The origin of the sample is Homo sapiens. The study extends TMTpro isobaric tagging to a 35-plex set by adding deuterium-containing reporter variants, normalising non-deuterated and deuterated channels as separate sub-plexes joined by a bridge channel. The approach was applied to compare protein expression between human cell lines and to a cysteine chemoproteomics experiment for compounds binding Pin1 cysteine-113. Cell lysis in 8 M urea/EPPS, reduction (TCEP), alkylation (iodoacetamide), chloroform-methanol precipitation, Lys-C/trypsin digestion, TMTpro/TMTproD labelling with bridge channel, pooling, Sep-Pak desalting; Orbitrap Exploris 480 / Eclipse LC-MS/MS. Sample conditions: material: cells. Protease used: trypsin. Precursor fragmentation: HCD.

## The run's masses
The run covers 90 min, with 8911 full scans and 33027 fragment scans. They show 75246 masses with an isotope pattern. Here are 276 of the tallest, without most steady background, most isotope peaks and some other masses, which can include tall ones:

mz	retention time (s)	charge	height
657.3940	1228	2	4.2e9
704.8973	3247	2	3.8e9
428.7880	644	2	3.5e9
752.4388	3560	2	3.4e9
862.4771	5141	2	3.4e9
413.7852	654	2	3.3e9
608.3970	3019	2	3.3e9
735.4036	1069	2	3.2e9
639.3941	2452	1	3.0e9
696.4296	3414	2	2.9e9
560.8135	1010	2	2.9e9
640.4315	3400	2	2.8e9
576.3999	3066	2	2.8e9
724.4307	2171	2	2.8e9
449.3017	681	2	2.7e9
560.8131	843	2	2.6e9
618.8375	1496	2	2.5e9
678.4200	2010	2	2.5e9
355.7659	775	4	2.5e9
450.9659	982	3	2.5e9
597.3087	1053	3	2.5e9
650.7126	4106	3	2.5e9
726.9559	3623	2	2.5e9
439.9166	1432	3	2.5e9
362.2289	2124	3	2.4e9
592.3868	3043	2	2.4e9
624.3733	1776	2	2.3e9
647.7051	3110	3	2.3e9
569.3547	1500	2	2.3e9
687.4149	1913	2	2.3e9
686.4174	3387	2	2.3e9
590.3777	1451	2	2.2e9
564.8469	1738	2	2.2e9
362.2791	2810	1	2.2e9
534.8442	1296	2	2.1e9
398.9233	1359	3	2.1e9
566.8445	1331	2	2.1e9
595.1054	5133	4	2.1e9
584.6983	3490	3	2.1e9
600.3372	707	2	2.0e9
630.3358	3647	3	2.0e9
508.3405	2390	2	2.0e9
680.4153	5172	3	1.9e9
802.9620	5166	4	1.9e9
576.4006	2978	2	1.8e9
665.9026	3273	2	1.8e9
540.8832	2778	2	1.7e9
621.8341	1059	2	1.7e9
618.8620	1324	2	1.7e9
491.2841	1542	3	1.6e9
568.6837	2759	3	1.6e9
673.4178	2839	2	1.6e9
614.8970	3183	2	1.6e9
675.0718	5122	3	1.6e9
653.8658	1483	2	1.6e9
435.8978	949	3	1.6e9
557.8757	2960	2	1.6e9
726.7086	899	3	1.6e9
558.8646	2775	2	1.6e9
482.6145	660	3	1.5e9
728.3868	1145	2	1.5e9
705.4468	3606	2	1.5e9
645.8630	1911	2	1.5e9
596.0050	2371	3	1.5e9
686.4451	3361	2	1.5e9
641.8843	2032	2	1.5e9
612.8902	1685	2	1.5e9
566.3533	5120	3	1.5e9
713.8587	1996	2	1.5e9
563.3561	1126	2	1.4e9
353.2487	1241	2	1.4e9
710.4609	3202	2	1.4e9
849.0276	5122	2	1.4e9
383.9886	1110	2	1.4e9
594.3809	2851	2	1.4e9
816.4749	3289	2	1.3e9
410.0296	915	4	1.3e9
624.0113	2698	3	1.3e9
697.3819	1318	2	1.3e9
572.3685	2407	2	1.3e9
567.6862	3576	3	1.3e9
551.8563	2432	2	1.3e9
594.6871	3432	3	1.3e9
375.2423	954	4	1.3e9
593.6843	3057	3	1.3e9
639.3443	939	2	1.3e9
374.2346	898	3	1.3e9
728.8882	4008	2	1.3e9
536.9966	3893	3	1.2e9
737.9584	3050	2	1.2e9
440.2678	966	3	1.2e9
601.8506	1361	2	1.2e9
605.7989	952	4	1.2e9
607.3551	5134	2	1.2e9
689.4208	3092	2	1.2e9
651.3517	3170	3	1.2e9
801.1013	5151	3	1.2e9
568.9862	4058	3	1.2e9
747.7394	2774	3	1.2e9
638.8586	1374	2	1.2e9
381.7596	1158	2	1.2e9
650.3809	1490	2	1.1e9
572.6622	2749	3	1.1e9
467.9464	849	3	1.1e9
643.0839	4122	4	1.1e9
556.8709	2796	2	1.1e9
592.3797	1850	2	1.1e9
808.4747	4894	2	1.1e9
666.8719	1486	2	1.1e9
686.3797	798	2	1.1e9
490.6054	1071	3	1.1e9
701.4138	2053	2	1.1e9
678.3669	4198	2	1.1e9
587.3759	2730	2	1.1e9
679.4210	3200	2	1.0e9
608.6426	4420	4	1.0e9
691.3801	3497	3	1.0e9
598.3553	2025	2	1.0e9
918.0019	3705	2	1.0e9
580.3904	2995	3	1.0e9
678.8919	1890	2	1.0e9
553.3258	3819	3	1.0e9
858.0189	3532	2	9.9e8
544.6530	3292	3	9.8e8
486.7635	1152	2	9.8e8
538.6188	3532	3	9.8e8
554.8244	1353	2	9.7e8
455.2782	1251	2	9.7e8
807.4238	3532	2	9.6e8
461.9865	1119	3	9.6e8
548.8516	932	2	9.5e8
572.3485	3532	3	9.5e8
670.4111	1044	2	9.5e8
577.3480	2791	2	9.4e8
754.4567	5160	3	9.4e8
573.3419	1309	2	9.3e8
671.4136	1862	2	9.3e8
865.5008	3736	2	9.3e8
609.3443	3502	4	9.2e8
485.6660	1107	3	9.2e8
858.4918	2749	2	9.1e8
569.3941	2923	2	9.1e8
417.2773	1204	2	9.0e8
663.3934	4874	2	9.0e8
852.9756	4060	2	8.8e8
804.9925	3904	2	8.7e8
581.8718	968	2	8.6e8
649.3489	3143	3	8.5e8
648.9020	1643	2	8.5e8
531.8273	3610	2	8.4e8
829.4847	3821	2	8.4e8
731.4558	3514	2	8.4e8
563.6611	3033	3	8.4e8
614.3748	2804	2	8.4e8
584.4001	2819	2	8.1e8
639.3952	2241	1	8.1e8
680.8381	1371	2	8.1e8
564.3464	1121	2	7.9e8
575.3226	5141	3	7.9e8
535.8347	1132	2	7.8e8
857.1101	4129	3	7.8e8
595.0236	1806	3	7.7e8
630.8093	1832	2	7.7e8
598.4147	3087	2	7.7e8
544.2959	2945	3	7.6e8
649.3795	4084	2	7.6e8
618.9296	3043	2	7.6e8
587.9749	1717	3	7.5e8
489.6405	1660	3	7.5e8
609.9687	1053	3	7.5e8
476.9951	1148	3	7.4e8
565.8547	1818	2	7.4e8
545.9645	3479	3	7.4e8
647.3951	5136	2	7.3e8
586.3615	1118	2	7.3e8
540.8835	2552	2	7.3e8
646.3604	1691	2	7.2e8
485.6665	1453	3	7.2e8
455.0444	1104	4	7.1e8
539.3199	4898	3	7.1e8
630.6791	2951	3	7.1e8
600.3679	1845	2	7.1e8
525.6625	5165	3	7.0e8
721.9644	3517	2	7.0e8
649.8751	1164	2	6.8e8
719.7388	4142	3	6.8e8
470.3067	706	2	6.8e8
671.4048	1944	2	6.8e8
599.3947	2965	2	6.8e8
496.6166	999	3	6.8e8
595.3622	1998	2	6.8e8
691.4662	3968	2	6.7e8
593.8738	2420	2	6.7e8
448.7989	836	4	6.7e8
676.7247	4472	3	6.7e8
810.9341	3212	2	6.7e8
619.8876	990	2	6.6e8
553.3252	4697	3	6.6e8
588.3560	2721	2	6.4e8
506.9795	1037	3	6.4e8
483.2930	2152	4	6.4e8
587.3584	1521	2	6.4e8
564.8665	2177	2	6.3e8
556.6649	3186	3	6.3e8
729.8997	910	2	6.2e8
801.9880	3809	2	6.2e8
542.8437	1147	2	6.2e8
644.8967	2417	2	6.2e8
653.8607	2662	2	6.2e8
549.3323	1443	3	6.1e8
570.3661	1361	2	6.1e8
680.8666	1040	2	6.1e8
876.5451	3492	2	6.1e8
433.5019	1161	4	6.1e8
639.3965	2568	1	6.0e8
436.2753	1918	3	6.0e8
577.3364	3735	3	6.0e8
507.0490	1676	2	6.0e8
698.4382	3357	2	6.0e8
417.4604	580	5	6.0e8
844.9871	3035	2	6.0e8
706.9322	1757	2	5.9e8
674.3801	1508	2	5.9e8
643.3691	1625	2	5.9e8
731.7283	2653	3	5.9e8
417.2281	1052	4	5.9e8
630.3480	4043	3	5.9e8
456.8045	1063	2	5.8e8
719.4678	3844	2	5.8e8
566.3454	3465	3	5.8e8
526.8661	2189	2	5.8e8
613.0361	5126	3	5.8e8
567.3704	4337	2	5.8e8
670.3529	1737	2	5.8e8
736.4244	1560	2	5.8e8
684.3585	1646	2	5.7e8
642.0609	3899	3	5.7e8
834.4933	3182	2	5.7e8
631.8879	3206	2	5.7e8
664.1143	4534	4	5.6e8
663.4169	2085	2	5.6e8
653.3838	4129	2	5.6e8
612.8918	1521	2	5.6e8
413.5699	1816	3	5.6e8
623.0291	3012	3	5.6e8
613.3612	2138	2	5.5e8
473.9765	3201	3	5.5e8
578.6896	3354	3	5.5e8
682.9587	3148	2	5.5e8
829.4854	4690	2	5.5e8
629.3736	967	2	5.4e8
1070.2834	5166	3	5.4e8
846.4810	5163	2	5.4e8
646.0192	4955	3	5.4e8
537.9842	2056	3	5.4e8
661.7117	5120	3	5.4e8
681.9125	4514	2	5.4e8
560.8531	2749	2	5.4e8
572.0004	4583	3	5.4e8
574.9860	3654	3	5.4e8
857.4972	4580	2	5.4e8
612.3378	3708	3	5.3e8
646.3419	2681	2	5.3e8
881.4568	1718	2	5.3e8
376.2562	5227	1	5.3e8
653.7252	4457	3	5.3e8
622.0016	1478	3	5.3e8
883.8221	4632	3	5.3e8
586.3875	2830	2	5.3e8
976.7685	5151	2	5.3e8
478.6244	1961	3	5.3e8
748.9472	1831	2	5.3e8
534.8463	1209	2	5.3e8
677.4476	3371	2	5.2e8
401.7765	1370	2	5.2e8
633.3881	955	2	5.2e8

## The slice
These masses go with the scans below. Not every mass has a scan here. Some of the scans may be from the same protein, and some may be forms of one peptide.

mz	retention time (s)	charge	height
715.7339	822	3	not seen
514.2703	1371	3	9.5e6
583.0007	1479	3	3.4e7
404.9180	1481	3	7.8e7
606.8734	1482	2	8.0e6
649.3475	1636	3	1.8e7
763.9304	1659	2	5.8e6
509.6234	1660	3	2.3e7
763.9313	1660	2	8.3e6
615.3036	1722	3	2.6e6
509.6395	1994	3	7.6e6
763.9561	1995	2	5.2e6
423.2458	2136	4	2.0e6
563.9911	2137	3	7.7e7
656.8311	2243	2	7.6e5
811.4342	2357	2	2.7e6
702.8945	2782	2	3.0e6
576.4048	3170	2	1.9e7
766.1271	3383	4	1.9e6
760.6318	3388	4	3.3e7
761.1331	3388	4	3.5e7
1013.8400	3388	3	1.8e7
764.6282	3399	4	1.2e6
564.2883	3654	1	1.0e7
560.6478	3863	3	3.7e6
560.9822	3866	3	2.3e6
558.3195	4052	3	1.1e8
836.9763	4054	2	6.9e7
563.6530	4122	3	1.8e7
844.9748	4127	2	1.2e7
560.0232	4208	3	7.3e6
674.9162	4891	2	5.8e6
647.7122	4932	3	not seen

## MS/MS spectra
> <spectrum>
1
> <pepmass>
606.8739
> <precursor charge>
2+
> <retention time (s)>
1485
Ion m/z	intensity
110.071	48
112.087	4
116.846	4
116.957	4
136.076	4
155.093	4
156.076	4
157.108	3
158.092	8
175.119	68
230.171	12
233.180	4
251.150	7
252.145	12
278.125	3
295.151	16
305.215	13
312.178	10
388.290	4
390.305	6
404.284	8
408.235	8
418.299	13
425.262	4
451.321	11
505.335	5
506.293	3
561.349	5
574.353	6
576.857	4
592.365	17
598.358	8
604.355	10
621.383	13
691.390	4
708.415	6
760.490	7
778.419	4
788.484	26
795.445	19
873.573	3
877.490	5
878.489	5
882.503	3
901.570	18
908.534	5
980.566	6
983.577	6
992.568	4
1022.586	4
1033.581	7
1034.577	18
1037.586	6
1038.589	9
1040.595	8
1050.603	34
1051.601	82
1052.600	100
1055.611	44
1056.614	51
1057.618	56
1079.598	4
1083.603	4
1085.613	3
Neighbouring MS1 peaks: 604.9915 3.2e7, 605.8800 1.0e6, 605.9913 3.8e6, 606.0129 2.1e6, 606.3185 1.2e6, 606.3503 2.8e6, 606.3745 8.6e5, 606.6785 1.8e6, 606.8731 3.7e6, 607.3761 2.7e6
Best candidate: (tmtpro)-LSSPVLHR (confidence 0.99)
From: Drebrin (DBN1, Q16643)
Peak assignments:
y1 +R	175.12
y2 +H	312.18
y3 +L	425.26
y5 +PV	621.38
y6 +S	708.42
y7 +S	795.45
b1 +(tmtpro)-L	418.30
b2 +S	505.34
b3 +S	592.37
b5 +PV	788.48
b6 +L	901.57
y1-H2O	157.11
y1-NH3	158.09
y2-NH3	295.15
y3-NH3	408.24
y5-NH3	604.36
y6-NH3	691.39
y7-NH3	778.42
b3-H2O	574.35
a1	390.31
a5	760.49
a6	873.57
prec-NH3^2	598.36
Imm-H	110.07
Imm-R-NH3	112.09
intact tag	305.22

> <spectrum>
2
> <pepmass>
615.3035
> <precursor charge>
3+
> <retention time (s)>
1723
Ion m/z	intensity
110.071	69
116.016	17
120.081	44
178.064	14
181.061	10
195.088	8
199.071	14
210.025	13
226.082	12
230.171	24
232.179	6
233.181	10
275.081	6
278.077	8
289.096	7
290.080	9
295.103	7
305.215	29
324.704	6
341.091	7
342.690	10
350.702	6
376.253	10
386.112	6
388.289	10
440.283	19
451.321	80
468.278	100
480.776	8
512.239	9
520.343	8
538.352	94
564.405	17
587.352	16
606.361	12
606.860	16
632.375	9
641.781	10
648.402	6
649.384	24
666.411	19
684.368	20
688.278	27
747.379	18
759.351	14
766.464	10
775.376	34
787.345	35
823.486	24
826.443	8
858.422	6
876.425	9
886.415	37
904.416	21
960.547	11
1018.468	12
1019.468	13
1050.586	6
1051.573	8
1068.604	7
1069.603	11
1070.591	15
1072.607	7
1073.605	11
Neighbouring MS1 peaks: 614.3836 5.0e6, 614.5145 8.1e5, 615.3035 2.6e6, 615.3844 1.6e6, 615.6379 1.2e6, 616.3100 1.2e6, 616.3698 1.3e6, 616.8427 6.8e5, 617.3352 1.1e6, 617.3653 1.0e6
Best candidate: (tmtpro)-YFC(cam)ENC(cam)QSK(tmtpro) (confidence 0.99)
From: Ubiquitin carboxyl-terminal hydrolase 48 (USP48, Q86UV5)
Peak assignments:
y1 +K(tmtpro)	451.32
y2 +S	538.35
y3 +Q	666.41
y4 +C(cam)	826.44
b1 +(tmtpro)-Y	468.28
b3 +FC(cam)	775.38
b4 +E	904.42
b5 +N	1018.47
y2-H2O	520.34
y3-H2O	648.40
y3-NH3	649.38
y3-H2O^2	324.70
b4-H2O	886.42
a1	440.28
a2	587.35
a3	747.38
a4	876.43
NC(cam) internal	275.08
C(cam)Q internal	289.10
C(cam)E internal	290.08
Imm-F	120.08
intact tag	305.22
b5 13C	1019.47

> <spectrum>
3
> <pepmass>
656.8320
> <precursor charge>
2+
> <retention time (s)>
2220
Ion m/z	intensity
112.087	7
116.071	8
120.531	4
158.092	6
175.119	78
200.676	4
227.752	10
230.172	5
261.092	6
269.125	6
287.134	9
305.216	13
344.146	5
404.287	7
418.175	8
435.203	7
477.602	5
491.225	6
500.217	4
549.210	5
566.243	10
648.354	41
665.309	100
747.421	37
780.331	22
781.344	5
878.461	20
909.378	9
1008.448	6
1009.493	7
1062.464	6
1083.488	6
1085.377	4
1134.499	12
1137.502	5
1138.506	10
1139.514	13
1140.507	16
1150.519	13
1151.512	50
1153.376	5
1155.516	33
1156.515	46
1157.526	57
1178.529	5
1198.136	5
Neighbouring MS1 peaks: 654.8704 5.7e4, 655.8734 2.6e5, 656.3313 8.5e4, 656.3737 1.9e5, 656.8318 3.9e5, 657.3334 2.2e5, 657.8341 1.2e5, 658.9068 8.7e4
Best candidate: (tmtpro)-VEDVMMER (confidence 0.99)
From: Laminin subunit beta-1 (LAMB1, P07942)
Peak assignments:
y1 +R	175.12
y3 +ME	435.20
y4 +M	566.24
y5 +V	665.31
y6 +D	780.33
y7 +E	909.38
b1 +(tmtpro)-V	404.29
b3 +ED	648.35
b4 +V	747.42
b5 +M	878.46
b6 +M	1009.49
y1-NH3	158.09
y2-NH3	287.13
y3-NH3	418.18
y4-NH3	549.21
ME internal	261.09
EDV internal	344.15
Imm-R-NH3	112.09
intact tag	305.22

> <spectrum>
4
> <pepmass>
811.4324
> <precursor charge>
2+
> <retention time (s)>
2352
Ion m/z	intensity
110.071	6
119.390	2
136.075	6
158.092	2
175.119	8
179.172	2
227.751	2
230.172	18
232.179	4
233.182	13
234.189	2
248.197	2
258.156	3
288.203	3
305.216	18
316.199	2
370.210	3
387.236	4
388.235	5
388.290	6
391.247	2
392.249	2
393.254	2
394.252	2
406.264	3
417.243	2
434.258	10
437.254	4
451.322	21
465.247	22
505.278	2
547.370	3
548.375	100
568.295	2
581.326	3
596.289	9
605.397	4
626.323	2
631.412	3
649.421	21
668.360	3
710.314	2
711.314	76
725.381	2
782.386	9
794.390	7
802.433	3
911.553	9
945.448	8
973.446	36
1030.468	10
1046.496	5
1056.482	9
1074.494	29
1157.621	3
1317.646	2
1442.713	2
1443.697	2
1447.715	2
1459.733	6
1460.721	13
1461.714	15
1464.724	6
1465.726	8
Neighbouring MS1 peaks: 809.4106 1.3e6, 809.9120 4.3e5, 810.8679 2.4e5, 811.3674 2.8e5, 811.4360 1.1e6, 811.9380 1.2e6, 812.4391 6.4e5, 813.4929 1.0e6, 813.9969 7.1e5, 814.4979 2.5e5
Best candidate: (tmtpro)-C(cam)MDVYTPK(tmtpro) (confidence 0.99)
From: Casein kinase II subunit beta (CSNK2B, P67870)
Peak assignments:
y1 +K(tmtpro)	451.32
y2 +P	548.38
y3 +T	649.42
y5 +VY	911.55
y7 +MD	1157.62
b1 +(tmtpro)-C(cam)	465.25
b2 +M	596.29
b3 +D	711.31
b5 +VY	973.45
b6 +T	1074.49
y3-H2O	631.41
y6-NH3^2	505.28
b6-H2O	1056.48
a1	437.25
a2	568.30
a5	945.45
a6	1046.50
prec-H2O^2	802.43
Imm-Y	136.08
intact tag	305.22

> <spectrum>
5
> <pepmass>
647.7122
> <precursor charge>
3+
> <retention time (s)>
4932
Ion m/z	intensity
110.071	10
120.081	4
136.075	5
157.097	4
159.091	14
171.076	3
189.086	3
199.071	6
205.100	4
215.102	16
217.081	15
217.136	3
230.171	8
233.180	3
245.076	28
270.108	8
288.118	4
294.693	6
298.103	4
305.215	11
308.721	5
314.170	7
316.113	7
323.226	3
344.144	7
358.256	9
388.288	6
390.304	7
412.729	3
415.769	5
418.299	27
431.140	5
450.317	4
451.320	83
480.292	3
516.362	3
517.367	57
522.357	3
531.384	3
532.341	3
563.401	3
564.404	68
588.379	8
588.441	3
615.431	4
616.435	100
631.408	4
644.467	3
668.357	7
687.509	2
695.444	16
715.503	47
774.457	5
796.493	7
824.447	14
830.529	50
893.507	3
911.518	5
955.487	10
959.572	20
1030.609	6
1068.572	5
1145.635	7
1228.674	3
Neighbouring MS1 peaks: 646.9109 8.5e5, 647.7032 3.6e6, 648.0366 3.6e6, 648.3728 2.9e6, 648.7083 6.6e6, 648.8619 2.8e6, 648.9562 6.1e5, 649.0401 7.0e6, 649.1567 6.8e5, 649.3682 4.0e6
Best candidate: (tmtpro)-IVVVDEADTMLK(tmtpro) (confidence 0.99)
From: Probable ATP-dependent RNA helicase DDX59 (DDX59, Q5T1V6)
Peak assignments:
y1 +K(tmtpro)	451.32
y2 +L	564.40
y3 +M	695.44
y4 +T	796.49
y5 +D	911.52
b1 +(tmtpro)-I	418.30
b2 +V	517.37
b3 +V	616.44
b4 +V	715.50
b5 +D	830.53
b6 +E	959.57
b7 +A	1030.61
b8 +D	1145.64
y5-H2O	893.51
b9-H2O	1228.67
a1	390.30
a3	588.44
a4	687.51
DT-CO internal	189.09
DT-H2O internal	199.07
VD internal	215.10
DT internal	217.08
DE internal	245.08
ADT-H2O internal	270.11
ADT internal	288.12
DEA-H2O internal	298.10
VVD internal	314.17
DEA internal	316.11
VDE internal	344.14
DEAD internal	431.14
intact tag	305.22

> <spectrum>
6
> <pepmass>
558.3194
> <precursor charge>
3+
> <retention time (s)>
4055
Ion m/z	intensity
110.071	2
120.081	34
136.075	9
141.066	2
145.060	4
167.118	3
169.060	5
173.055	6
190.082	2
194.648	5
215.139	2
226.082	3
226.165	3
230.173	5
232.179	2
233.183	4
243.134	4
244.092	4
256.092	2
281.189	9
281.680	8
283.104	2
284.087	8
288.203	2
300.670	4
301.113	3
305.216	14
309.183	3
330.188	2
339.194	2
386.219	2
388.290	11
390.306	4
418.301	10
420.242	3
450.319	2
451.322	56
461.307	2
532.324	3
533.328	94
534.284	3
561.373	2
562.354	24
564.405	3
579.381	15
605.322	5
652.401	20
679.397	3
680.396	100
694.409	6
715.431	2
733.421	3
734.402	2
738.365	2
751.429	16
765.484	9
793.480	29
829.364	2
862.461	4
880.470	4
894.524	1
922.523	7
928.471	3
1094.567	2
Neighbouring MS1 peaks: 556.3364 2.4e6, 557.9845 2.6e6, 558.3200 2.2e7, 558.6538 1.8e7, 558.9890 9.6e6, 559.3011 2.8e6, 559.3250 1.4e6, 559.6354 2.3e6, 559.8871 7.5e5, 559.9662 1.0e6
Best candidate: (tmtpro)-LDFLEGDQK(tmtpro) (confidence 0.99)
From: Probable rRNA-processing protein EBP2 (EBNA1BP2, Q99848)
Peak assignments:
y1 +K(tmtpro)	451.32
y1^2	226.17
y2 +Q	579.38
y3 +D	694.41
y4 +G	751.43
y5 +E	880.47
b1 +(tmtpro)-L	418.30
b2 +D	533.33
b3 +F	680.40
b4 +L	793.48
b5 +E	922.52
b7 +GD	1094.57
y2-H2O	561.37
y2-NH3	562.35
y2-NH3^2	281.68
y3-NH3^2	339.19
y4-H2O	733.42
y4-NH3	734.40
y5-H2O	862.46
a1	390.31
a3	652.40
a4	765.48
a5	894.52
GD-CO internal	145.06
GD internal	173.06
LE-CO internal	215.14
LE internal	243.13
DQ internal	244.09
GDQ internal	301.11
Imm-F	120.08
intact tag	305.22

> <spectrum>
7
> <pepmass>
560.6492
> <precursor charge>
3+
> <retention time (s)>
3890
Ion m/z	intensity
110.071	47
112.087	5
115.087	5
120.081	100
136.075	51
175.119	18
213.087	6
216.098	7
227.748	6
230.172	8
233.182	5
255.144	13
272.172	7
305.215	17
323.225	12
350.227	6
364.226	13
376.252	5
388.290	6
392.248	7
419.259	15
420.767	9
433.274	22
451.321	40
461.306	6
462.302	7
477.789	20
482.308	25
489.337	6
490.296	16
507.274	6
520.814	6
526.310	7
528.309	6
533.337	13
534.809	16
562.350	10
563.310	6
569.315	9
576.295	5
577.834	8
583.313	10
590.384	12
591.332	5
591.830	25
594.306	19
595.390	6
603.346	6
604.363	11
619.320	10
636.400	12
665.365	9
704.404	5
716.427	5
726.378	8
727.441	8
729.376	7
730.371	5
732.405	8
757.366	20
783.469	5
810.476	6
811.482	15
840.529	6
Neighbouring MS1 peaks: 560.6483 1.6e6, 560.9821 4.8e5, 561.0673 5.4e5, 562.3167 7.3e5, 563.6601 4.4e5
Best candidate: (tmtpro)-SDSYISQLPLPR (confidence 0.99)
From: Ankyrin repeat and SOCS box protein 3 (ASB3, Q9Y575)
Peak assignments:
y1 +R	175.12
y2 +P	272.17
y4 +PL	482.31
y5 +L	595.39
y7 +SQ	810.48
b1 +(tmtpro)-S	392.25
b2 +D	507.27
b3 +S	594.31
b4 +Y	757.37
y2-NH3	255.14
y9-H2O^2	534.81
b3-H2O	576.30
a4	729.38
Imm-R-NH3	112.09
Imm-Y	136.08
intact tag	305.22

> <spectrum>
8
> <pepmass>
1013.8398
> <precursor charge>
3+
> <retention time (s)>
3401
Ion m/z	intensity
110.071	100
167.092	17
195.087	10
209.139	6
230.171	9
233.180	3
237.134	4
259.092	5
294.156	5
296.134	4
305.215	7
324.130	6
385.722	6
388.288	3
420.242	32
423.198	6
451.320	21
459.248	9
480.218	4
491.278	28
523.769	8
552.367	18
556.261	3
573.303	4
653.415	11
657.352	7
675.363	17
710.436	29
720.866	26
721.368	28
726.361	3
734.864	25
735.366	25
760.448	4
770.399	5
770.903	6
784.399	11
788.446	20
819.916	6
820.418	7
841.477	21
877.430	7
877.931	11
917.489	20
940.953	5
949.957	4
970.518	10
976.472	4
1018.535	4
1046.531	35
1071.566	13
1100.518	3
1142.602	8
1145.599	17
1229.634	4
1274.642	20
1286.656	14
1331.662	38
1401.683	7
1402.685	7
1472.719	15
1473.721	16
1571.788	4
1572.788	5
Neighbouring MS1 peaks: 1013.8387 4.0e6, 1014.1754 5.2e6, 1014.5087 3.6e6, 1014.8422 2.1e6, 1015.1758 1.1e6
Best candidate: (tmtpro)-DAPSLEEVEGHVADGSATEMGTTK(tmtpro) (confidence 0.99)
From: Condensin complex subunit 2 (NCAPH, Q15003)
Peak assignments:
y1 +K(tmtpro)	451.32
y2 +T	552.37
y3 +T	653.42
y4 +G	710.44
y5 +M	841.48
y6 +E	970.52
y7 +T	1071.57
y8 +A	1142.60
y9 +S	1229.63
y10 +G	1286.66
y11 +D	1401.68
y12 +A	1472.72
y13 +V	1571.79
b1 +(tmtpro)-D	420.24
b2 +A	491.28
b4 +PS	675.36
b5 +L	788.45
b6 +E	917.49
b7 +E	1046.53
b8 +V	1145.60
b9 +E	1274.64
b10 +G	1331.66
b11^2 +H	734.86
b12^2 +V	784.40
b13^2 +A	819.92
b14^2 +D	877.43
b4-H2O	657.35
a5	760.45
a7	1018.54
GH-CO internal	167.09
GH internal	195.09
HV-CO internal	209.14
HV internal	237.13
EE internal	259.09
GHV internal	294.16
EGH internal	324.13
VEGH internal	423.20
PSLEE internal	556.26
Imm-H	110.07
intact tag	305.22
b11^2 13C	735.37
b13^2 13C	820.42
b14^2 13C	877.93
y11 13C	1402.69
y12 13C	1473.72
y13 13C	1572.79

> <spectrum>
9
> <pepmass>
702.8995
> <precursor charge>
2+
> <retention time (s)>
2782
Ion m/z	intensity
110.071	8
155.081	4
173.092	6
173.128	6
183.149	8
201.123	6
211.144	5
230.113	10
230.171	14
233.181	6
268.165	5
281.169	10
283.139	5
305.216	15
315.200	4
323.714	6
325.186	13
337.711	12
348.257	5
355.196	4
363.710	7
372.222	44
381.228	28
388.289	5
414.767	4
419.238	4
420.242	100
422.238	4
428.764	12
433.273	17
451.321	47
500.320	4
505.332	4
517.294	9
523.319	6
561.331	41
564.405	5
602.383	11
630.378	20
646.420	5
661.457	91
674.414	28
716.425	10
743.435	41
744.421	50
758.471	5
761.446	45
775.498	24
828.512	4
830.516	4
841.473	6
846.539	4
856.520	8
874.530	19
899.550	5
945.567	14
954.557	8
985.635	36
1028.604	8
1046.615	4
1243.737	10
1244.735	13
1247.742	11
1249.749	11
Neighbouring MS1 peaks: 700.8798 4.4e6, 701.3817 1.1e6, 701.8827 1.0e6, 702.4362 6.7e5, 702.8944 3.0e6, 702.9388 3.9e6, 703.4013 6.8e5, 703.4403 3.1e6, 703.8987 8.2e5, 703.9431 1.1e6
Best candidate: unassigned
A peptide near this m/z would explain some peaks: (tmtpro)-DPLNPIK(tmtpro) (2+, m/z 702.94): y1 451.32, b2 517.29, y2 564.41, b3 630.38, y3 661.46, b4 744.42, y4 775.50, b5 841.47, b6 954.56, y6 985.64

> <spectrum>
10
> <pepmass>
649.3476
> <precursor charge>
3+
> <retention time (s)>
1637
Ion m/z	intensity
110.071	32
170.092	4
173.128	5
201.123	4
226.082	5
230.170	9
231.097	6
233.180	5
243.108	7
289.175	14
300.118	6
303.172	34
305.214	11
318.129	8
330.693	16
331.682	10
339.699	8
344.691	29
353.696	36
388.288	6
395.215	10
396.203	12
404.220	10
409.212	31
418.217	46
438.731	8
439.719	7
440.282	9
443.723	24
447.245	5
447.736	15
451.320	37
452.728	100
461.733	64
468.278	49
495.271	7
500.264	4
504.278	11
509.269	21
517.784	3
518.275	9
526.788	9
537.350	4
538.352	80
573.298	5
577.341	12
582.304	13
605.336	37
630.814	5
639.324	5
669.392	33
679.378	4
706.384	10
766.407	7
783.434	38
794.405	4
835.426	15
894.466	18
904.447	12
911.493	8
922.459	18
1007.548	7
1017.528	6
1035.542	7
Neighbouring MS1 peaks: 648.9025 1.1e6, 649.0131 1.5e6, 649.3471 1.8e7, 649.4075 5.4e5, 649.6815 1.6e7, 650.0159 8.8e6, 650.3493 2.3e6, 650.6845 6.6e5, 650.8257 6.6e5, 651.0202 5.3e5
Best candidate: (tmtpro)-YHTESLQNMSK(tmtpro) (confidence 0.99)
From: Protein HEXIM1 (HEXIM1, O94992)
Peak assignments:
y1 +K(tmtpro)	451.32
y2 +S	538.35
y3 +M	669.39
y4 +N	783.43
y5 +Q	911.49
b1 +(tmtpro)-Y	468.28
b2 +H	605.34
b2^2	303.17
b3 +T	706.38
b3^2	353.70
b4 +E	835.43
b4^2	418.22
b5 +S	922.46
b5^2	461.73
b6 +L	1035.54
b6^2	518.28
b7^2 +Q	582.30
b8^2 +N	639.32
y4-NH3	766.41
y5-NH3	894.47
y5-H2O^2	447.25
y5-NH3^2	447.74
y6-NH3	1007.55
y6-NH3^2	504.28
b3-H2O^2	344.69
b4-H2O^2	409.21
b5-H2O	904.45
b5-H2O^2	452.73
b6-H2O	1017.53
b6-H2O^2	509.27
b7-H2O^2	573.30
b8-NH3^2	630.81
a1	440.28
a2	577.34
SL-CO internal	173.13
SL internal	201.12
TE internal	231.10
QN internal	243.11
TES-H2O internal	300.12
TES internal	318.13
Imm-H	110.07
intact tag	305.21

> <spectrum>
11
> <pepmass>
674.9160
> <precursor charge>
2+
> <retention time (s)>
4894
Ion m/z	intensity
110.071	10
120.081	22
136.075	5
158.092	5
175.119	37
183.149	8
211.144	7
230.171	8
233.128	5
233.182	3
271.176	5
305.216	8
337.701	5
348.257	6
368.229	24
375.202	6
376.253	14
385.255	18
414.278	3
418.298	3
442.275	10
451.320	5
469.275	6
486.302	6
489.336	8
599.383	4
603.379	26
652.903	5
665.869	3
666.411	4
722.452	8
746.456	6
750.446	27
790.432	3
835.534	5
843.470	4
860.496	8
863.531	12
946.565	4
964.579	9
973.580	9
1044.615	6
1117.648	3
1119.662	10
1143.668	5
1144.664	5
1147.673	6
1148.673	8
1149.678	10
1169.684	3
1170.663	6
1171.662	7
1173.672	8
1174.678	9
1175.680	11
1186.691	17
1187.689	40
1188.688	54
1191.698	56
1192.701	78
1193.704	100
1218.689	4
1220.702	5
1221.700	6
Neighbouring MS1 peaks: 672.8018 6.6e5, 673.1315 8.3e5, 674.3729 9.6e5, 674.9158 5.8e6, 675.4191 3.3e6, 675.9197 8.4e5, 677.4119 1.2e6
Best candidate: (tmtpro)-ALNFLTPLR (confidence 0.99)
From: Endophilin-B1 (SH3GLB1, Q9Y371)
Peak assignments:
y1 +R	175.12
y3 +PL	385.26
y4 +T	486.30
y5 +L	599.38
y6 +F	746.46
y7 +N	860.50
y8 +L	973.58
b1 +(tmtpro)-A	376.25
b2 +L	489.34
b3 +N	603.38
b4 +F	750.45
b5 +L	863.53
b6 +T	964.58
y1-NH3	158.09
y2-NH3	271.18
y3-NH3	368.23
y4-NH3	469.28
y7-NH3	843.47
b6-H2O	946.57
a1	348.26
a4	722.45
a5	835.53
LNF internal	375.20
Imm-F	120.08
intact tag	305.22

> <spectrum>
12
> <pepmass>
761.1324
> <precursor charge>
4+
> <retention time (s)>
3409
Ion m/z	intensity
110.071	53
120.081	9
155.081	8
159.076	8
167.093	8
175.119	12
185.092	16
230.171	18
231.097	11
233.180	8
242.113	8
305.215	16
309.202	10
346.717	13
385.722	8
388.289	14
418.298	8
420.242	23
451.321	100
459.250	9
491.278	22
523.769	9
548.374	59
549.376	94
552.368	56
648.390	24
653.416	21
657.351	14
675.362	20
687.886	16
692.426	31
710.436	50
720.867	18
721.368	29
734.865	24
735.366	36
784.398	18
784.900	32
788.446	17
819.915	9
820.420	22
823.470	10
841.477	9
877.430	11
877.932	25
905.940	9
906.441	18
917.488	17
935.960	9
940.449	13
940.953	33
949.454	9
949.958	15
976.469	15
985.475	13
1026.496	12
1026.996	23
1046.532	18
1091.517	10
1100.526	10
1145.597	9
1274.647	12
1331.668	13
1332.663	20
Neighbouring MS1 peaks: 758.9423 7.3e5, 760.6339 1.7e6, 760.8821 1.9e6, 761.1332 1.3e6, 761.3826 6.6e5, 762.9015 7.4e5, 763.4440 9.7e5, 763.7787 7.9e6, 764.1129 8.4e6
Best candidate: (tmtpro)-DAPSLEEVEGHVADGSATEMGTTK(tmtpro) picked at isotope +2 (confidence 0.99)
From: Condensin complex subunit 2 (NCAPH, Q15003)
Peak assignments:
y1 +K(tmtpro)	451.32
y2 +T	552.37
y3 +T	653.42
y4 +G	710.44
y5 +M	841.48
b1 +(tmtpro)-D	420.24
b2 +A	491.28
b4 +PS	675.36
b5 +L	788.45
b6 +E	917.49
b7 +E	1046.53
b8 +V	1145.60
b9 +E	1274.65
b10 +G	1331.67
b11^2 +H	734.87
b12^2 +V	784.40
b13^2 +A	819.92
b14^2 +D	877.43
b15^2 +G	905.94
b16^2 +S	949.45
y4-H2O	692.43
y4-H2O^2	346.72
y5-H2O	823.47
b4-H2O	657.35
b16-H2O^2	940.45
b18-H2O^2	1026.50
SA internal	159.08
PS internal	185.09
TE internal	231.10
Imm-H	110.07
intact tag	305.22
b11^2 13C	735.37
b12^2 13C	784.90
b13^2 13C	820.42
b14^2 13C	877.93
b15^2 13C	906.44
b16-H2O^2 13C	940.95
b16^2 13C	949.96
b18-H2O^2 13C	1027.00
b10 13C	1332.66

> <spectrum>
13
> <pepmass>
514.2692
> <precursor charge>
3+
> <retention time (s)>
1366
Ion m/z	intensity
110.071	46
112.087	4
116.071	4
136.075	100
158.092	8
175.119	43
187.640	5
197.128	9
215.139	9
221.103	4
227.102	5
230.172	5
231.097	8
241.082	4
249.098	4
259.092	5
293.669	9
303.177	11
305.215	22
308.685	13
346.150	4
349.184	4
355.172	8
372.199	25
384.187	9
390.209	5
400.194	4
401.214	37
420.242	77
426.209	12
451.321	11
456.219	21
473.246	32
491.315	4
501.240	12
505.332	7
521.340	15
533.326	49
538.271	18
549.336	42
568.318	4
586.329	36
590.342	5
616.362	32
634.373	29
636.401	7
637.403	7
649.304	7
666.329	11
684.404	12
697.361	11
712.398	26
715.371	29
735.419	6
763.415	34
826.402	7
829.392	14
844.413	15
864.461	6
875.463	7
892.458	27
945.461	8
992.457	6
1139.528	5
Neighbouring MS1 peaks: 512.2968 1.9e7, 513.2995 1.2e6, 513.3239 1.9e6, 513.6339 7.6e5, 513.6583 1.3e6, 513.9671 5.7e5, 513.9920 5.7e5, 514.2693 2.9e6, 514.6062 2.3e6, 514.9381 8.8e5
Best candidate: (tmtpro)-PFYYQHPER (confidence 0.99)
From: Laminin subunit beta-1 (LAMB1, P07942)
Peak assignments:
y1 +R	175.12
y3 +PE	401.21
y4 +H	538.27
y5 +Q	666.33
y6 +Y	829.39
y7 +Y	992.46
y8 +F	1139.53
b2 +(tmtpro)-PF	549.34
b3 +Y	712.40
b4 +Y	875.46
y1-NH3	158.09
y3-NH3	384.19
y5-NH3	649.30
a2	521.34
a3	684.40
Imm-H	110.07
Imm-R-NH3	112.09
Imm-Y	136.08
intact tag	305.22

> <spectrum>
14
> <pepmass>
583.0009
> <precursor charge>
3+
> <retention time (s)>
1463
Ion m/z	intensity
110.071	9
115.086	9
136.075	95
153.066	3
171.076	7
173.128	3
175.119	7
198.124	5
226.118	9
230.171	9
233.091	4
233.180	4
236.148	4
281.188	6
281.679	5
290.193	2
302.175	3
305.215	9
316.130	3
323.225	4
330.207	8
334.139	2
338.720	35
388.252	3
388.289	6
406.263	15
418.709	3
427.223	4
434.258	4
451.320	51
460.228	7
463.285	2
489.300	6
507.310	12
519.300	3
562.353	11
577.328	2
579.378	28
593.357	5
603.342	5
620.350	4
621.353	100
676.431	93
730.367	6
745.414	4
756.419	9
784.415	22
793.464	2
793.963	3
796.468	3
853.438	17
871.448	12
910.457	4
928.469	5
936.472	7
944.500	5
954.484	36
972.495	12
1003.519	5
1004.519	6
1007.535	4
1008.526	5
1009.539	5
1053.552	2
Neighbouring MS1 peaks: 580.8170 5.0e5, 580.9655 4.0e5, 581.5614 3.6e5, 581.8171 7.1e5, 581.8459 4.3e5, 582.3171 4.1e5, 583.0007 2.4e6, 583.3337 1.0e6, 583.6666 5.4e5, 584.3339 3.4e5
Best candidate: (tmtpro)-TTNYSTVPQK(tmtpro) (confidence 0.99)
From: Zinc finger CCCH domain-containing protein 14 (ZC3H14, Q6PJT7)
Peak assignments:
y1 +K(tmtpro)	451.32
y2 +Q	579.38
y2^2	290.19
y3 +P	676.43
y3^2	338.72
y4^2 +V	388.25
b1 +(tmtpro)-T	406.26
b2 +T	507.31
b3 +N	621.35
b4 +Y	784.42
b5 +S	871.45
b6 +T	972.50
y2-NH3	562.35
y2-NH3^2	281.68
y3-NH3^2	330.21
b2-H2O	489.30
b3-H2O	603.34
b5-H2O	853.44
b6-H2O	954.48
b7-H2O	1053.55
a3	593.36
a4	756.42
a6	944.50
prec-NH3^3	577.33
PQ-CO internal	198.12
PQ internal	226.12
Imm-Y	136.08
intact tag	305.22

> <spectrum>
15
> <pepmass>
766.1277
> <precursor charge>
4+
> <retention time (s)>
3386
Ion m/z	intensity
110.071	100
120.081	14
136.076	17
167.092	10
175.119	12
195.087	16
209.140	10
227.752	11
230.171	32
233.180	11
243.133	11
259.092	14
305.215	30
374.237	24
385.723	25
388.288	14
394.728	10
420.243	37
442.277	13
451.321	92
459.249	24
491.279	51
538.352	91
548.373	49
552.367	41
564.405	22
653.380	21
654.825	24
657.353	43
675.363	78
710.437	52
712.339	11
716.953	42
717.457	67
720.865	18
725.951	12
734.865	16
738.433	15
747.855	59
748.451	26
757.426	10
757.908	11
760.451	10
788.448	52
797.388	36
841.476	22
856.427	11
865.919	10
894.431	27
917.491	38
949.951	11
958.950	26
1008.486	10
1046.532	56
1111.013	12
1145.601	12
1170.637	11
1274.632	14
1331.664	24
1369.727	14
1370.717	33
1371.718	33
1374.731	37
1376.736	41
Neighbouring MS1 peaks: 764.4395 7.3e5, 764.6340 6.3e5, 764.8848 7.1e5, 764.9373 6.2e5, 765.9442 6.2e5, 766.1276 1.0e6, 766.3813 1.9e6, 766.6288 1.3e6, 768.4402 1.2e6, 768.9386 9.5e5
Against scan 8, this peptide measures about 21.98 Da heavier. Shared peaks include that scan's b7, b8, b10, b11^2, y1, y2, y4 and y5.
Best candidate: (tmtpro)-DAPSLEEVEGHVADGSATEMGTTK(tmtpro) with a sodium ion in place of a proton (+21.982 Da); the site is not settled (confidence 0.90)
From: Condensin complex subunit 2 (NCAPH, Q15003)
Peak assignments:
y1 +K(tmtpro)	451.32
y2 +T	552.37
y4 +GT	710.44
y5 +M	841.48
y11^2	712.34
y12^2 +A	747.86
y13^2 +V	797.39
y14^2 +H	865.92
y15^2 +G	894.43
y16^2 +E	958.95
y17^2 +V	1008.49
b1 +(tmtpro)-D	420.24
b2 +A	491.28
b4 +PS	675.36
b5 +L	788.45
b6 +E	917.49
b7 +E	1046.53
b8 +V	1145.60
b10 +EG	1331.66
b11^2 +H	734.87
b19^2	1111.01
y16-H2O^2	949.95
b4-H2O	657.35
a5	760.45
GH-CO internal	167.09
GH internal	195.09
LE internal	243.13
EE internal	259.09
Imm-H	110.07
intact tag	305.22

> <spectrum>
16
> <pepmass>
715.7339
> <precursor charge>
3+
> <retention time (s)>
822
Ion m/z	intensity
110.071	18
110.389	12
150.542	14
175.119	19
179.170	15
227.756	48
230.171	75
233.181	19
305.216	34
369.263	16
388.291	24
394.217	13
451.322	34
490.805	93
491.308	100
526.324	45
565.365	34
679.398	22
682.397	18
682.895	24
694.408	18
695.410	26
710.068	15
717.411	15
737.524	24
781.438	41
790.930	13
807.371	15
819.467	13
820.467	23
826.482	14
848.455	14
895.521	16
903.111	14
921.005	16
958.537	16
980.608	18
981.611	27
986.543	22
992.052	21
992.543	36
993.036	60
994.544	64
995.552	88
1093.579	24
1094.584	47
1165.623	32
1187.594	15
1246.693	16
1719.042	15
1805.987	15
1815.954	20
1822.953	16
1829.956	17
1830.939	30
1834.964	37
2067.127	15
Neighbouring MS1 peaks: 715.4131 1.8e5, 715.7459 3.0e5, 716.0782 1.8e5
Best candidate: (tmtpro)-K(tmtpro)QDAPSQ(deam)SENK(tmtpro) (confidence 0.80); alternatively (tmtpro)-K(tmtpro)QDAPSQSENK(tmtpro) picked at isotope +1 (confidence 0.15)
From: Condensin complex subunit 2 (NCAPH, Q15003)
Peak assignments, taking the likeliest candidate:
y1 +K(tmtpro)	451.32
y2 +N	565.37
y3 +E	694.41
y4 +S	781.44
y7 +PSQ(deam)	1094.58
y8 +A	1165.62
b1 +(tmtpro)-K(tmtpro)	737.52
b1^2	369.26
b3 +QD	980.61
b3^2	490.81
b4^2 +A	526.32
b7^2 +PSQ(deam)	682.90
b9^2 +SE	790.93
b8-H2O^2	717.41
prec-NH3^3	710.07
intact tag	305.22
b3^2 13C	491.31

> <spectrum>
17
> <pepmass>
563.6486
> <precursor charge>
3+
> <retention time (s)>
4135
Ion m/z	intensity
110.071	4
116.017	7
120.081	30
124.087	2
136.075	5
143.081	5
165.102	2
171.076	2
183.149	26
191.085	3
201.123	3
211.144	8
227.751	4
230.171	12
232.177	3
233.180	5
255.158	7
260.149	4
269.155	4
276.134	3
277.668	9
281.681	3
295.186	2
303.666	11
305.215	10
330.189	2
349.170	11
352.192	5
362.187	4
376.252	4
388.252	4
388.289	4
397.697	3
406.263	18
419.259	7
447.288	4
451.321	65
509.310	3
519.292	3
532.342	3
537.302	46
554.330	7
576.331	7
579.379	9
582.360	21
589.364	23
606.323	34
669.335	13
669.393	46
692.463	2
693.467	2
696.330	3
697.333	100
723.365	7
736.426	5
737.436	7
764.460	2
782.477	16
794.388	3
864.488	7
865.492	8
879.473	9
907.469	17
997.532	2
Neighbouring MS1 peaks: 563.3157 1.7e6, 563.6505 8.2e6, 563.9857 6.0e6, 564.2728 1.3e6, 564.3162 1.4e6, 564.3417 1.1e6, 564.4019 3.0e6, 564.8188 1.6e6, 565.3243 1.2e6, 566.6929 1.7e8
Best candidate: (tmtpro)-TMC(cam)PLLSMK(tmtpro) (confidence 0.99)
From: Condensin complex subunit 2 (NCAPH, Q15003)
Peak assignments:
y1 +K(tmtpro)	451.32
y2 +M	582.36
y3 +S	669.39
y4 +L	782.48
b1 +(tmtpro)-T	406.26
b2 +M	537.30
b3 +C(cam)	697.33
b4 +P	794.39
b5 +L	907.47
y4-H2O	764.46
b2-H2O	519.29
a2	509.31
a3	669.34
a5	879.47
PL-CO internal	183.15
LS internal	201.12
PL internal	211.14
intact tag	305.22

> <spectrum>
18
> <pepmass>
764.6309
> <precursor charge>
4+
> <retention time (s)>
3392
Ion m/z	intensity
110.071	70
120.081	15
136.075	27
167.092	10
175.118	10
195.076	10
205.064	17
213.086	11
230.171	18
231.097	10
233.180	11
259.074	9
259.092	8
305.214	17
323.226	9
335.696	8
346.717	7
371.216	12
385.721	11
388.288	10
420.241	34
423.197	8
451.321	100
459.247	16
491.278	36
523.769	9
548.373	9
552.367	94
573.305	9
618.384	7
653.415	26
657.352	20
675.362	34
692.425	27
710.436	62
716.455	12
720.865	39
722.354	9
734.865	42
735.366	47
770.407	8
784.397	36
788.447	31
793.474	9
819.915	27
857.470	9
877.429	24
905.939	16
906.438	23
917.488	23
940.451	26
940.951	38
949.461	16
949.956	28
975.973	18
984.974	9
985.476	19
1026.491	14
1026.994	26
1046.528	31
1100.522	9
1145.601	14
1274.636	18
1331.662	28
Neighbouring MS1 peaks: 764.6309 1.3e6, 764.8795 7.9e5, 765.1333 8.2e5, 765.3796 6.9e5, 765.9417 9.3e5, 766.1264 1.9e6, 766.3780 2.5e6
Relative to scan 8, the neutral mass is about 16.00 Da heavier. The peaks in common include scan 8's b11^2, b12^2, b13^2, b14^2, y1, y2, y3 and y4. Shifted by that mass: that scan's y5 to 857.47.
Best candidate: (tmtpro)-DAPSLEEVEGHVADGSATEM(ox)GTTK(tmtpro) (confidence 0.99)
From: Condensin complex subunit 2 (NCAPH, Q15003)
Peak assignments:
y1 +K(tmtpro)	451.32
y2 +T	552.37
y3 +T	653.42
y4 +G	710.44
y5 +M(ox)	857.47
b1 +(tmtpro)-D	420.24
b2 +A	491.28
b4 +PS	675.36
b5 +L	788.45
b6 +E	917.49
b7 +E	1046.53
b8 +V	1145.60
b9 +E	1274.64
b10 +G	1331.66
b11^2 +H	734.87
b12^2 +V	784.40
b13^2 +A	819.92
b14^2 +D	877.43
b15^2 +G	905.94
b16^2 +S	949.46
b17^2 +A	984.97
y4-H2O	692.43
y4-H2O^2	346.72
y5-CH4SO	793.47
b4-H2O	657.35
b16-H2O^2	940.45
b17-H2O^2	975.97
b18-H2O^2	1026.49
M(ox)G internal	205.06
TE-H2O internal	213.09
TE internal	231.10
EE internal	259.09
VEGH internal	423.20
Imm-H	110.07
intact tag	305.21
b11^2 13C	735.37
b15^2 13C	906.44
b16-H2O^2 13C	940.95
b16^2 13C	949.96
b17^2 13C	985.48
b18-H2O^2 13C	1026.99

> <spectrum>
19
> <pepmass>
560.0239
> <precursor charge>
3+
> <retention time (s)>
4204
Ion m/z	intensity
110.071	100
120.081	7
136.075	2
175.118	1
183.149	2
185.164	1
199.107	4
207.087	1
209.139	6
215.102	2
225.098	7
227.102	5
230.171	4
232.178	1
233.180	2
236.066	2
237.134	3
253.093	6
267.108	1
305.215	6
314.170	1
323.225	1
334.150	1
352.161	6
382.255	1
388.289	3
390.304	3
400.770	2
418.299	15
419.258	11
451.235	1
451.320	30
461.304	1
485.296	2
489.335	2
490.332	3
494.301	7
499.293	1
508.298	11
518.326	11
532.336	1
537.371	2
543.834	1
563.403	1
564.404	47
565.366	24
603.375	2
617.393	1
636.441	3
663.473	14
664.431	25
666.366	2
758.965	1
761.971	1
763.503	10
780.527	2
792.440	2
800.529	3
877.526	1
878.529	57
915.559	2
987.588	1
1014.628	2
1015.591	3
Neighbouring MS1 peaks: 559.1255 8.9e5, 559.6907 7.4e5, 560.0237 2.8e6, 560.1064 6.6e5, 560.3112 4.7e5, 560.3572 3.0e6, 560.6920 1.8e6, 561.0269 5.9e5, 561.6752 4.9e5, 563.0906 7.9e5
Best candidate: (tmtpro)-LFVVDHVIK(tmtpro) (confidence 0.99)
From: Ubiquitin carboxyl-terminal hydrolase 48 (USP48, Q86UV5)
Peak assignments:
y1 +K(tmtpro)	451.32
y2 +I	564.40
y3 +V	663.47
y4 +H	800.53
y4^2	400.77
y5 +D	915.56
y6 +V	1014.63
b1 +(tmtpro)-L	418.30
b2 +F	565.37
b3 +V	664.43
b4 +V	763.50
b5 +D	878.53
b6 +H	1015.59
b6^2	508.30
b6-H2O^2	499.29
a1	390.30
a2	537.37
a3	636.44
HV-CO internal	209.14
VD internal	215.10
DH-CO internal	225.10
HV internal	237.13
DH internal	253.09
VVD internal	314.17
VDH internal	352.16
Imm-H	110.07
Imm-F	120.08
intact tag	305.22

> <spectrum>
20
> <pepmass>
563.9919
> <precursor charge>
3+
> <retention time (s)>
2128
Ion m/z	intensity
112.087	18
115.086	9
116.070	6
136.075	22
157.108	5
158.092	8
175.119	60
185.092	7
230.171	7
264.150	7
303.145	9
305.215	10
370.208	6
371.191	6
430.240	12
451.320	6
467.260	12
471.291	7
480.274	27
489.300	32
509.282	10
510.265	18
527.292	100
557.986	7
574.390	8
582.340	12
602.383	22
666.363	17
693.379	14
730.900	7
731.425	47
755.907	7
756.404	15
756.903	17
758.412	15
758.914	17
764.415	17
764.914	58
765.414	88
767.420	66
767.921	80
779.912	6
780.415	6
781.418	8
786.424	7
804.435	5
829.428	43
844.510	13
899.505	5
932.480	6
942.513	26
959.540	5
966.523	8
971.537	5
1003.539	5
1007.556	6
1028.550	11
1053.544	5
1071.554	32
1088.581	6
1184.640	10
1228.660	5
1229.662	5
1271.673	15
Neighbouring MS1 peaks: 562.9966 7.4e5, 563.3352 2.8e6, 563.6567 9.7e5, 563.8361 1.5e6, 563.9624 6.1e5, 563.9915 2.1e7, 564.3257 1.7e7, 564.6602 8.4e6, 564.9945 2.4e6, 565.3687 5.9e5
Best candidate: (tmtpro)-PSIEIYRPPASR (confidence 0.99)
From: Zinc finger CCCH domain-containing protein 14 (ZC3H14, Q6PJT7)
Peak assignments:
y1 +R	175.12
y4 +PAS	430.24
y5 +P	527.29
y5^2	264.15
y8 +IYR	959.54
y8^2	480.27
y9 +E	1088.58
b2 +(tmtpro)-PS	489.30
b3 +I	602.38
b4 +E	731.43
b5 +I	844.51
b7^2 +YR	582.34
y1-H2O	157.11
y1-NH3	158.09
y5-H2O	509.28
y5-NH3	510.27
y6-NH3	666.36
y7-NH3	829.43
y8-NH3	942.51
y9-NH3	1071.55
y10-NH3	1184.64
y11-NH3	1271.67
b2-H2O	471.29
a3	574.39
prec-H2O^3	557.99
Imm-R-NH3	112.09
Imm-Y	136.08
intact tag	305.22

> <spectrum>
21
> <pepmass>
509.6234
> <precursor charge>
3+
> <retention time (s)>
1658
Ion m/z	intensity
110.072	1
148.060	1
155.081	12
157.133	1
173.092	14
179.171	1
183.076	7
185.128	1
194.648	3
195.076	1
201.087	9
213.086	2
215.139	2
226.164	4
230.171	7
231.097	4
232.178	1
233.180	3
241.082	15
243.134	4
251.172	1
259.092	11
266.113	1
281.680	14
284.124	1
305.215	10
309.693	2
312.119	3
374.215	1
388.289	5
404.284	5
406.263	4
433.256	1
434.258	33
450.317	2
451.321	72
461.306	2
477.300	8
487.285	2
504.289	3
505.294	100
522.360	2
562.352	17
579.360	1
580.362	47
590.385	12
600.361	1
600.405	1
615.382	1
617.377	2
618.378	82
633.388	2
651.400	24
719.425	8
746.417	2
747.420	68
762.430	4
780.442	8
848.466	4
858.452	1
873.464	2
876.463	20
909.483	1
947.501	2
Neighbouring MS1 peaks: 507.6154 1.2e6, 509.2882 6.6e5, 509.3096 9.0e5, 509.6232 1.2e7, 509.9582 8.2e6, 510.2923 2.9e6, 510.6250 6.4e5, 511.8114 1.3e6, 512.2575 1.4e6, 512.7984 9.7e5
Best candidate: (tmtpro)-EALEEAEK(tmtpro) (confidence 0.99)
From: Laminin subunit beta-1 (LAMB1, P07942)
Peak assignments:
y1 +K(tmtpro)	451.32
y1^2	226.16
y2 +E	580.36
y3 +A	651.40
y4 +E	780.44
y5 +E	909.48
b1 +(tmtpro)-E	434.26
b2 +A	505.29
b3 +L	618.38
b4 +E	747.42
b5 +E	876.46
b6 +A	947.50
y2-H2O	562.35
y2-H2O^2	281.68
y3-H2O	633.39
y4-H2O	762.43
b2-H2O	487.29
b5-H2O	858.45
a1	406.26
a2	477.30
a3	590.39
a4	719.43
a5	848.47
AL-CO internal	157.13
EA-CO internal	173.09
EA-H2O internal	183.08
AL internal	185.13
EA internal	201.09
LE-CO internal	215.14
EE-CO internal	231.10
EE-H2O internal	241.08
LE internal	243.13
EE internal	259.09
intact tag	305.22

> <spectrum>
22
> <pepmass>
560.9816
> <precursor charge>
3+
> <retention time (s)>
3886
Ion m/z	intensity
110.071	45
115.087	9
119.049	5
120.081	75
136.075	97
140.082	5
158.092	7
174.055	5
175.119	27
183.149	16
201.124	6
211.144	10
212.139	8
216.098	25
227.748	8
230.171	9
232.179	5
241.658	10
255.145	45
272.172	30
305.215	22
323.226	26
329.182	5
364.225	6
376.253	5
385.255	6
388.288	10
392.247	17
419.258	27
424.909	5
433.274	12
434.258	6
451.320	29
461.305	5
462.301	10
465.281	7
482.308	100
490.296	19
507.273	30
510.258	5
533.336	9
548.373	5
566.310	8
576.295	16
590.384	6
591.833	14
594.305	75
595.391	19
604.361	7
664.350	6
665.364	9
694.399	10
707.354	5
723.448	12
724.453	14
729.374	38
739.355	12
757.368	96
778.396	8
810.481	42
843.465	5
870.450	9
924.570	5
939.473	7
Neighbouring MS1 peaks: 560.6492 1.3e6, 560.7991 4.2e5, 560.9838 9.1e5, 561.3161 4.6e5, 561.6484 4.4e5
Best candidate: (tmtpro)-SDSYISQLPLPR picked at isotope +1 (confidence 0.99)
From: Ankyrin repeat and SOCS box protein 3 (ASB3, Q9Y575)
Peak assignments:
y1 +R	175.12
y2 +P	272.17
y3 +L	385.26
y4 +P	482.31
y4^2	241.66
y5 +L	595.39
y6 +Q	723.45
y7 +S	810.48
b1 +(tmtpro)-S	392.25
b2 +D	507.27
b3 +S	594.31
b4 +Y	757.37
b5 +I	870.45
y1-NH3	158.09
y2-NH3	255.15
y4-NH3	465.28
b3-H2O	576.30
b4-H2O	739.36
b6-H2O	939.47
a3	566.31
a4	729.37
LP-CO internal	183.15
IS internal	201.12
LP internal	211.14
SQ internal	216.10
ISQ internal	329.18
Imm-Y	136.08
intact tag	305.22
y6 13C	724.45

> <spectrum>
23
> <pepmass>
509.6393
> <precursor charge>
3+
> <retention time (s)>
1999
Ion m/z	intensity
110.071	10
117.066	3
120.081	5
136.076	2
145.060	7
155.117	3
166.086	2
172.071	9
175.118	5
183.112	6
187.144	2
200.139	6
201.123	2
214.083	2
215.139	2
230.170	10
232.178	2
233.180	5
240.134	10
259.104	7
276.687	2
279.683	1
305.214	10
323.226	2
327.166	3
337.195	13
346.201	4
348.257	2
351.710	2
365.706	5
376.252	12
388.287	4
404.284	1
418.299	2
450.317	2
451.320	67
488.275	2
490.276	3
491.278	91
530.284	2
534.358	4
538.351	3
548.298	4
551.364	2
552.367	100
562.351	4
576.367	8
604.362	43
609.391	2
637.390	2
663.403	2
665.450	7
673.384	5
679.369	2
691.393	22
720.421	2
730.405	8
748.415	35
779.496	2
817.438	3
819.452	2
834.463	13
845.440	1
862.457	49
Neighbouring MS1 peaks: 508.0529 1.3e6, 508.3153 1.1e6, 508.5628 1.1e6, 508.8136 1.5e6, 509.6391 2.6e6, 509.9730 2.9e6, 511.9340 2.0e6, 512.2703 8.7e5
Best candidate: (tmtpro)-ADISGNITK(tmtpro) (confidence 0.99)
From: Glycolipid transfer protein (GLTP, Q9NZD2)
Peak assignments:
y1 +K(tmtpro)	451.32
y2 +T	552.37
y2^2	276.69
y3 +I	665.45
y4 +N	779.50
b1 +(tmtpro)-A	376.25
b2 +D	491.28
b3 +I	604.36
b4 +S	691.39
b5 +G	748.42
b6 +N	862.46
y2-H2O	534.36
b4-H2O	673.38
b5-H2O	730.41
a1	348.26
a3	576.37
a4	663.40
a5	720.42
a6	834.46
SG-CO internal	117.07
SG internal	145.06
GN internal	172.07
IS-H2O internal	183.11
IT-CO internal	187.14
IS internal	201.12
IT internal	215.14
SGN internal	259.10
intact tag	305.21

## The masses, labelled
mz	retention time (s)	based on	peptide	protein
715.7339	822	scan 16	(tmtpro)-K(tmtpro)QDAPSQ(deam)SENK(tmtpro) (uncertain)	NCAPH
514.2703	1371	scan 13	(tmtpro)-PFYYQHPER	LAMB1
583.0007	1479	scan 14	(tmtpro)-TTNYSTVPQK(tmtpro)	ZC3H14
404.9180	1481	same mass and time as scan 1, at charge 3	(tmtpro)-LSSPVLHR	DBN1
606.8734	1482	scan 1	(tmtpro)-LSSPVLHR	DBN1
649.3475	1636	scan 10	(tmtpro)-YHTESLQNMSK(tmtpro)	HEXIM1
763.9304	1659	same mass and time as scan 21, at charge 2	(tmtpro)-EALEEAEK(tmtpro)	LAMB1
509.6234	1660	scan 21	(tmtpro)-EALEEAEK(tmtpro)	LAMB1
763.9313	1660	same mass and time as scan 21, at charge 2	(tmtpro)-EALEEAEK(tmtpro)	LAMB1
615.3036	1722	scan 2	(tmtpro)-YFC(cam)ENC(cam)QSK(tmtpro)	USP48
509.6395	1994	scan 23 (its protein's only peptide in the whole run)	(tmtpro)-ADISGNITK(tmtpro)	GLTP (rests on one peptide)
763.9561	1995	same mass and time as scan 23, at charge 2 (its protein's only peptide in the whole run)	(tmtpro)-ADISGNITK(tmtpro)	GLTP (rests on one peptide)
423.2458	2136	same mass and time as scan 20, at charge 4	(tmtpro)-PSIEIYRPPASR	ZC3H14
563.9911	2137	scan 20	(tmtpro)-PSIEIYRPPASR	ZC3H14
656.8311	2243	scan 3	(tmtpro)-VEDVMMER	LAMB1
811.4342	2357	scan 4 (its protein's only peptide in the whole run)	(tmtpro)-C(cam)MDVYTPK(tmtpro)	CSNK2B (rests on one peptide)
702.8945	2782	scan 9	unassigned	-
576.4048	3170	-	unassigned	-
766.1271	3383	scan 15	(tmtpro)-DAPSLEEVEGHVADGSATEMGTTK(tmtpro) + a sodium ion in place of a proton (+21.982 Da) (site open)	NCAPH
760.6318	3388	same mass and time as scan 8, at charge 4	(tmtpro)-DAPSLEEVEGHVADGSATEMGTTK(tmtpro)	NCAPH
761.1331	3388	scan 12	(tmtpro)-DAPSLEEVEGHVADGSATEMGTTK(tmtpro) picked at isotope +2	NCAPH
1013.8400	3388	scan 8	(tmtpro)-DAPSLEEVEGHVADGSATEMGTTK(tmtpro)	NCAPH
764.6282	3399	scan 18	(tmtpro)-DAPSLEEVEGHVADGSATEM(ox)GTTK(tmtpro)	NCAPH
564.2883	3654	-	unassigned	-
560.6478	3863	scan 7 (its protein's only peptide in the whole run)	(tmtpro)-SDSYISQLPLPR	ASB3 (rests on one peptide)
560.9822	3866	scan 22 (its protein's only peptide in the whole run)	(tmtpro)-SDSYISQLPLPR picked at isotope +1	ASB3 (rests on one peptide)
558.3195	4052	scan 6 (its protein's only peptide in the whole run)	(tmtpro)-LDFLEGDQK(tmtpro)	EBNA1BP2 (rests on one peptide)
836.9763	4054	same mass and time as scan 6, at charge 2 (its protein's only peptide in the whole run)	(tmtpro)-LDFLEGDQK(tmtpro)	EBNA1BP2 (rests on one peptide)
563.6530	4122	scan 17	(tmtpro)-TMC(cam)PLLSMK(tmtpro)	NCAPH
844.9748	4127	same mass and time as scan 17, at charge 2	(tmtpro)-TMC(cam)PLLSMK(tmtpro)	NCAPH
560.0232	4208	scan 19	(tmtpro)-LFVVDHVIK(tmtpro)	USP48
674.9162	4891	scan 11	(tmtpro)-ALNFLTPLR	SH3GLB1
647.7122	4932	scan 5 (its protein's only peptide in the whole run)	(tmtpro)-IVVVDEADTMLK(tmtpro)	DDX59 (rests on one peptide)

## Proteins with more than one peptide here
- Scans 2 and 19: 2 peptides of Ubiquitin carboxyl-terminal hydrolase 48 (USP48, Q86UV5). These scans cover residues 268-276 and 810-818 of its 1035 residues.
- Scans 3, 13 and 21: 3 peptides of Laminin subunit beta-1 (LAMB1, P07942). These scans cover residues 379-387, 1356-1363 and 1597-1604 of its 1786 residues.
- Scans 8, 12, 15, 16, 17 and 18: 3 peptides of Condensin complex subunit 2 (NCAPH, Q15003). These scans cover residues 186-209, 416-424 and 452-462 of its 741 residues.
- Scans 14 and 20: 2 peptides of Zinc finger CCCH domain-containing protein 14 (ZC3H14, Q6PJT7). These scans cover residues 210-221 and 369-378 of its 736 residues.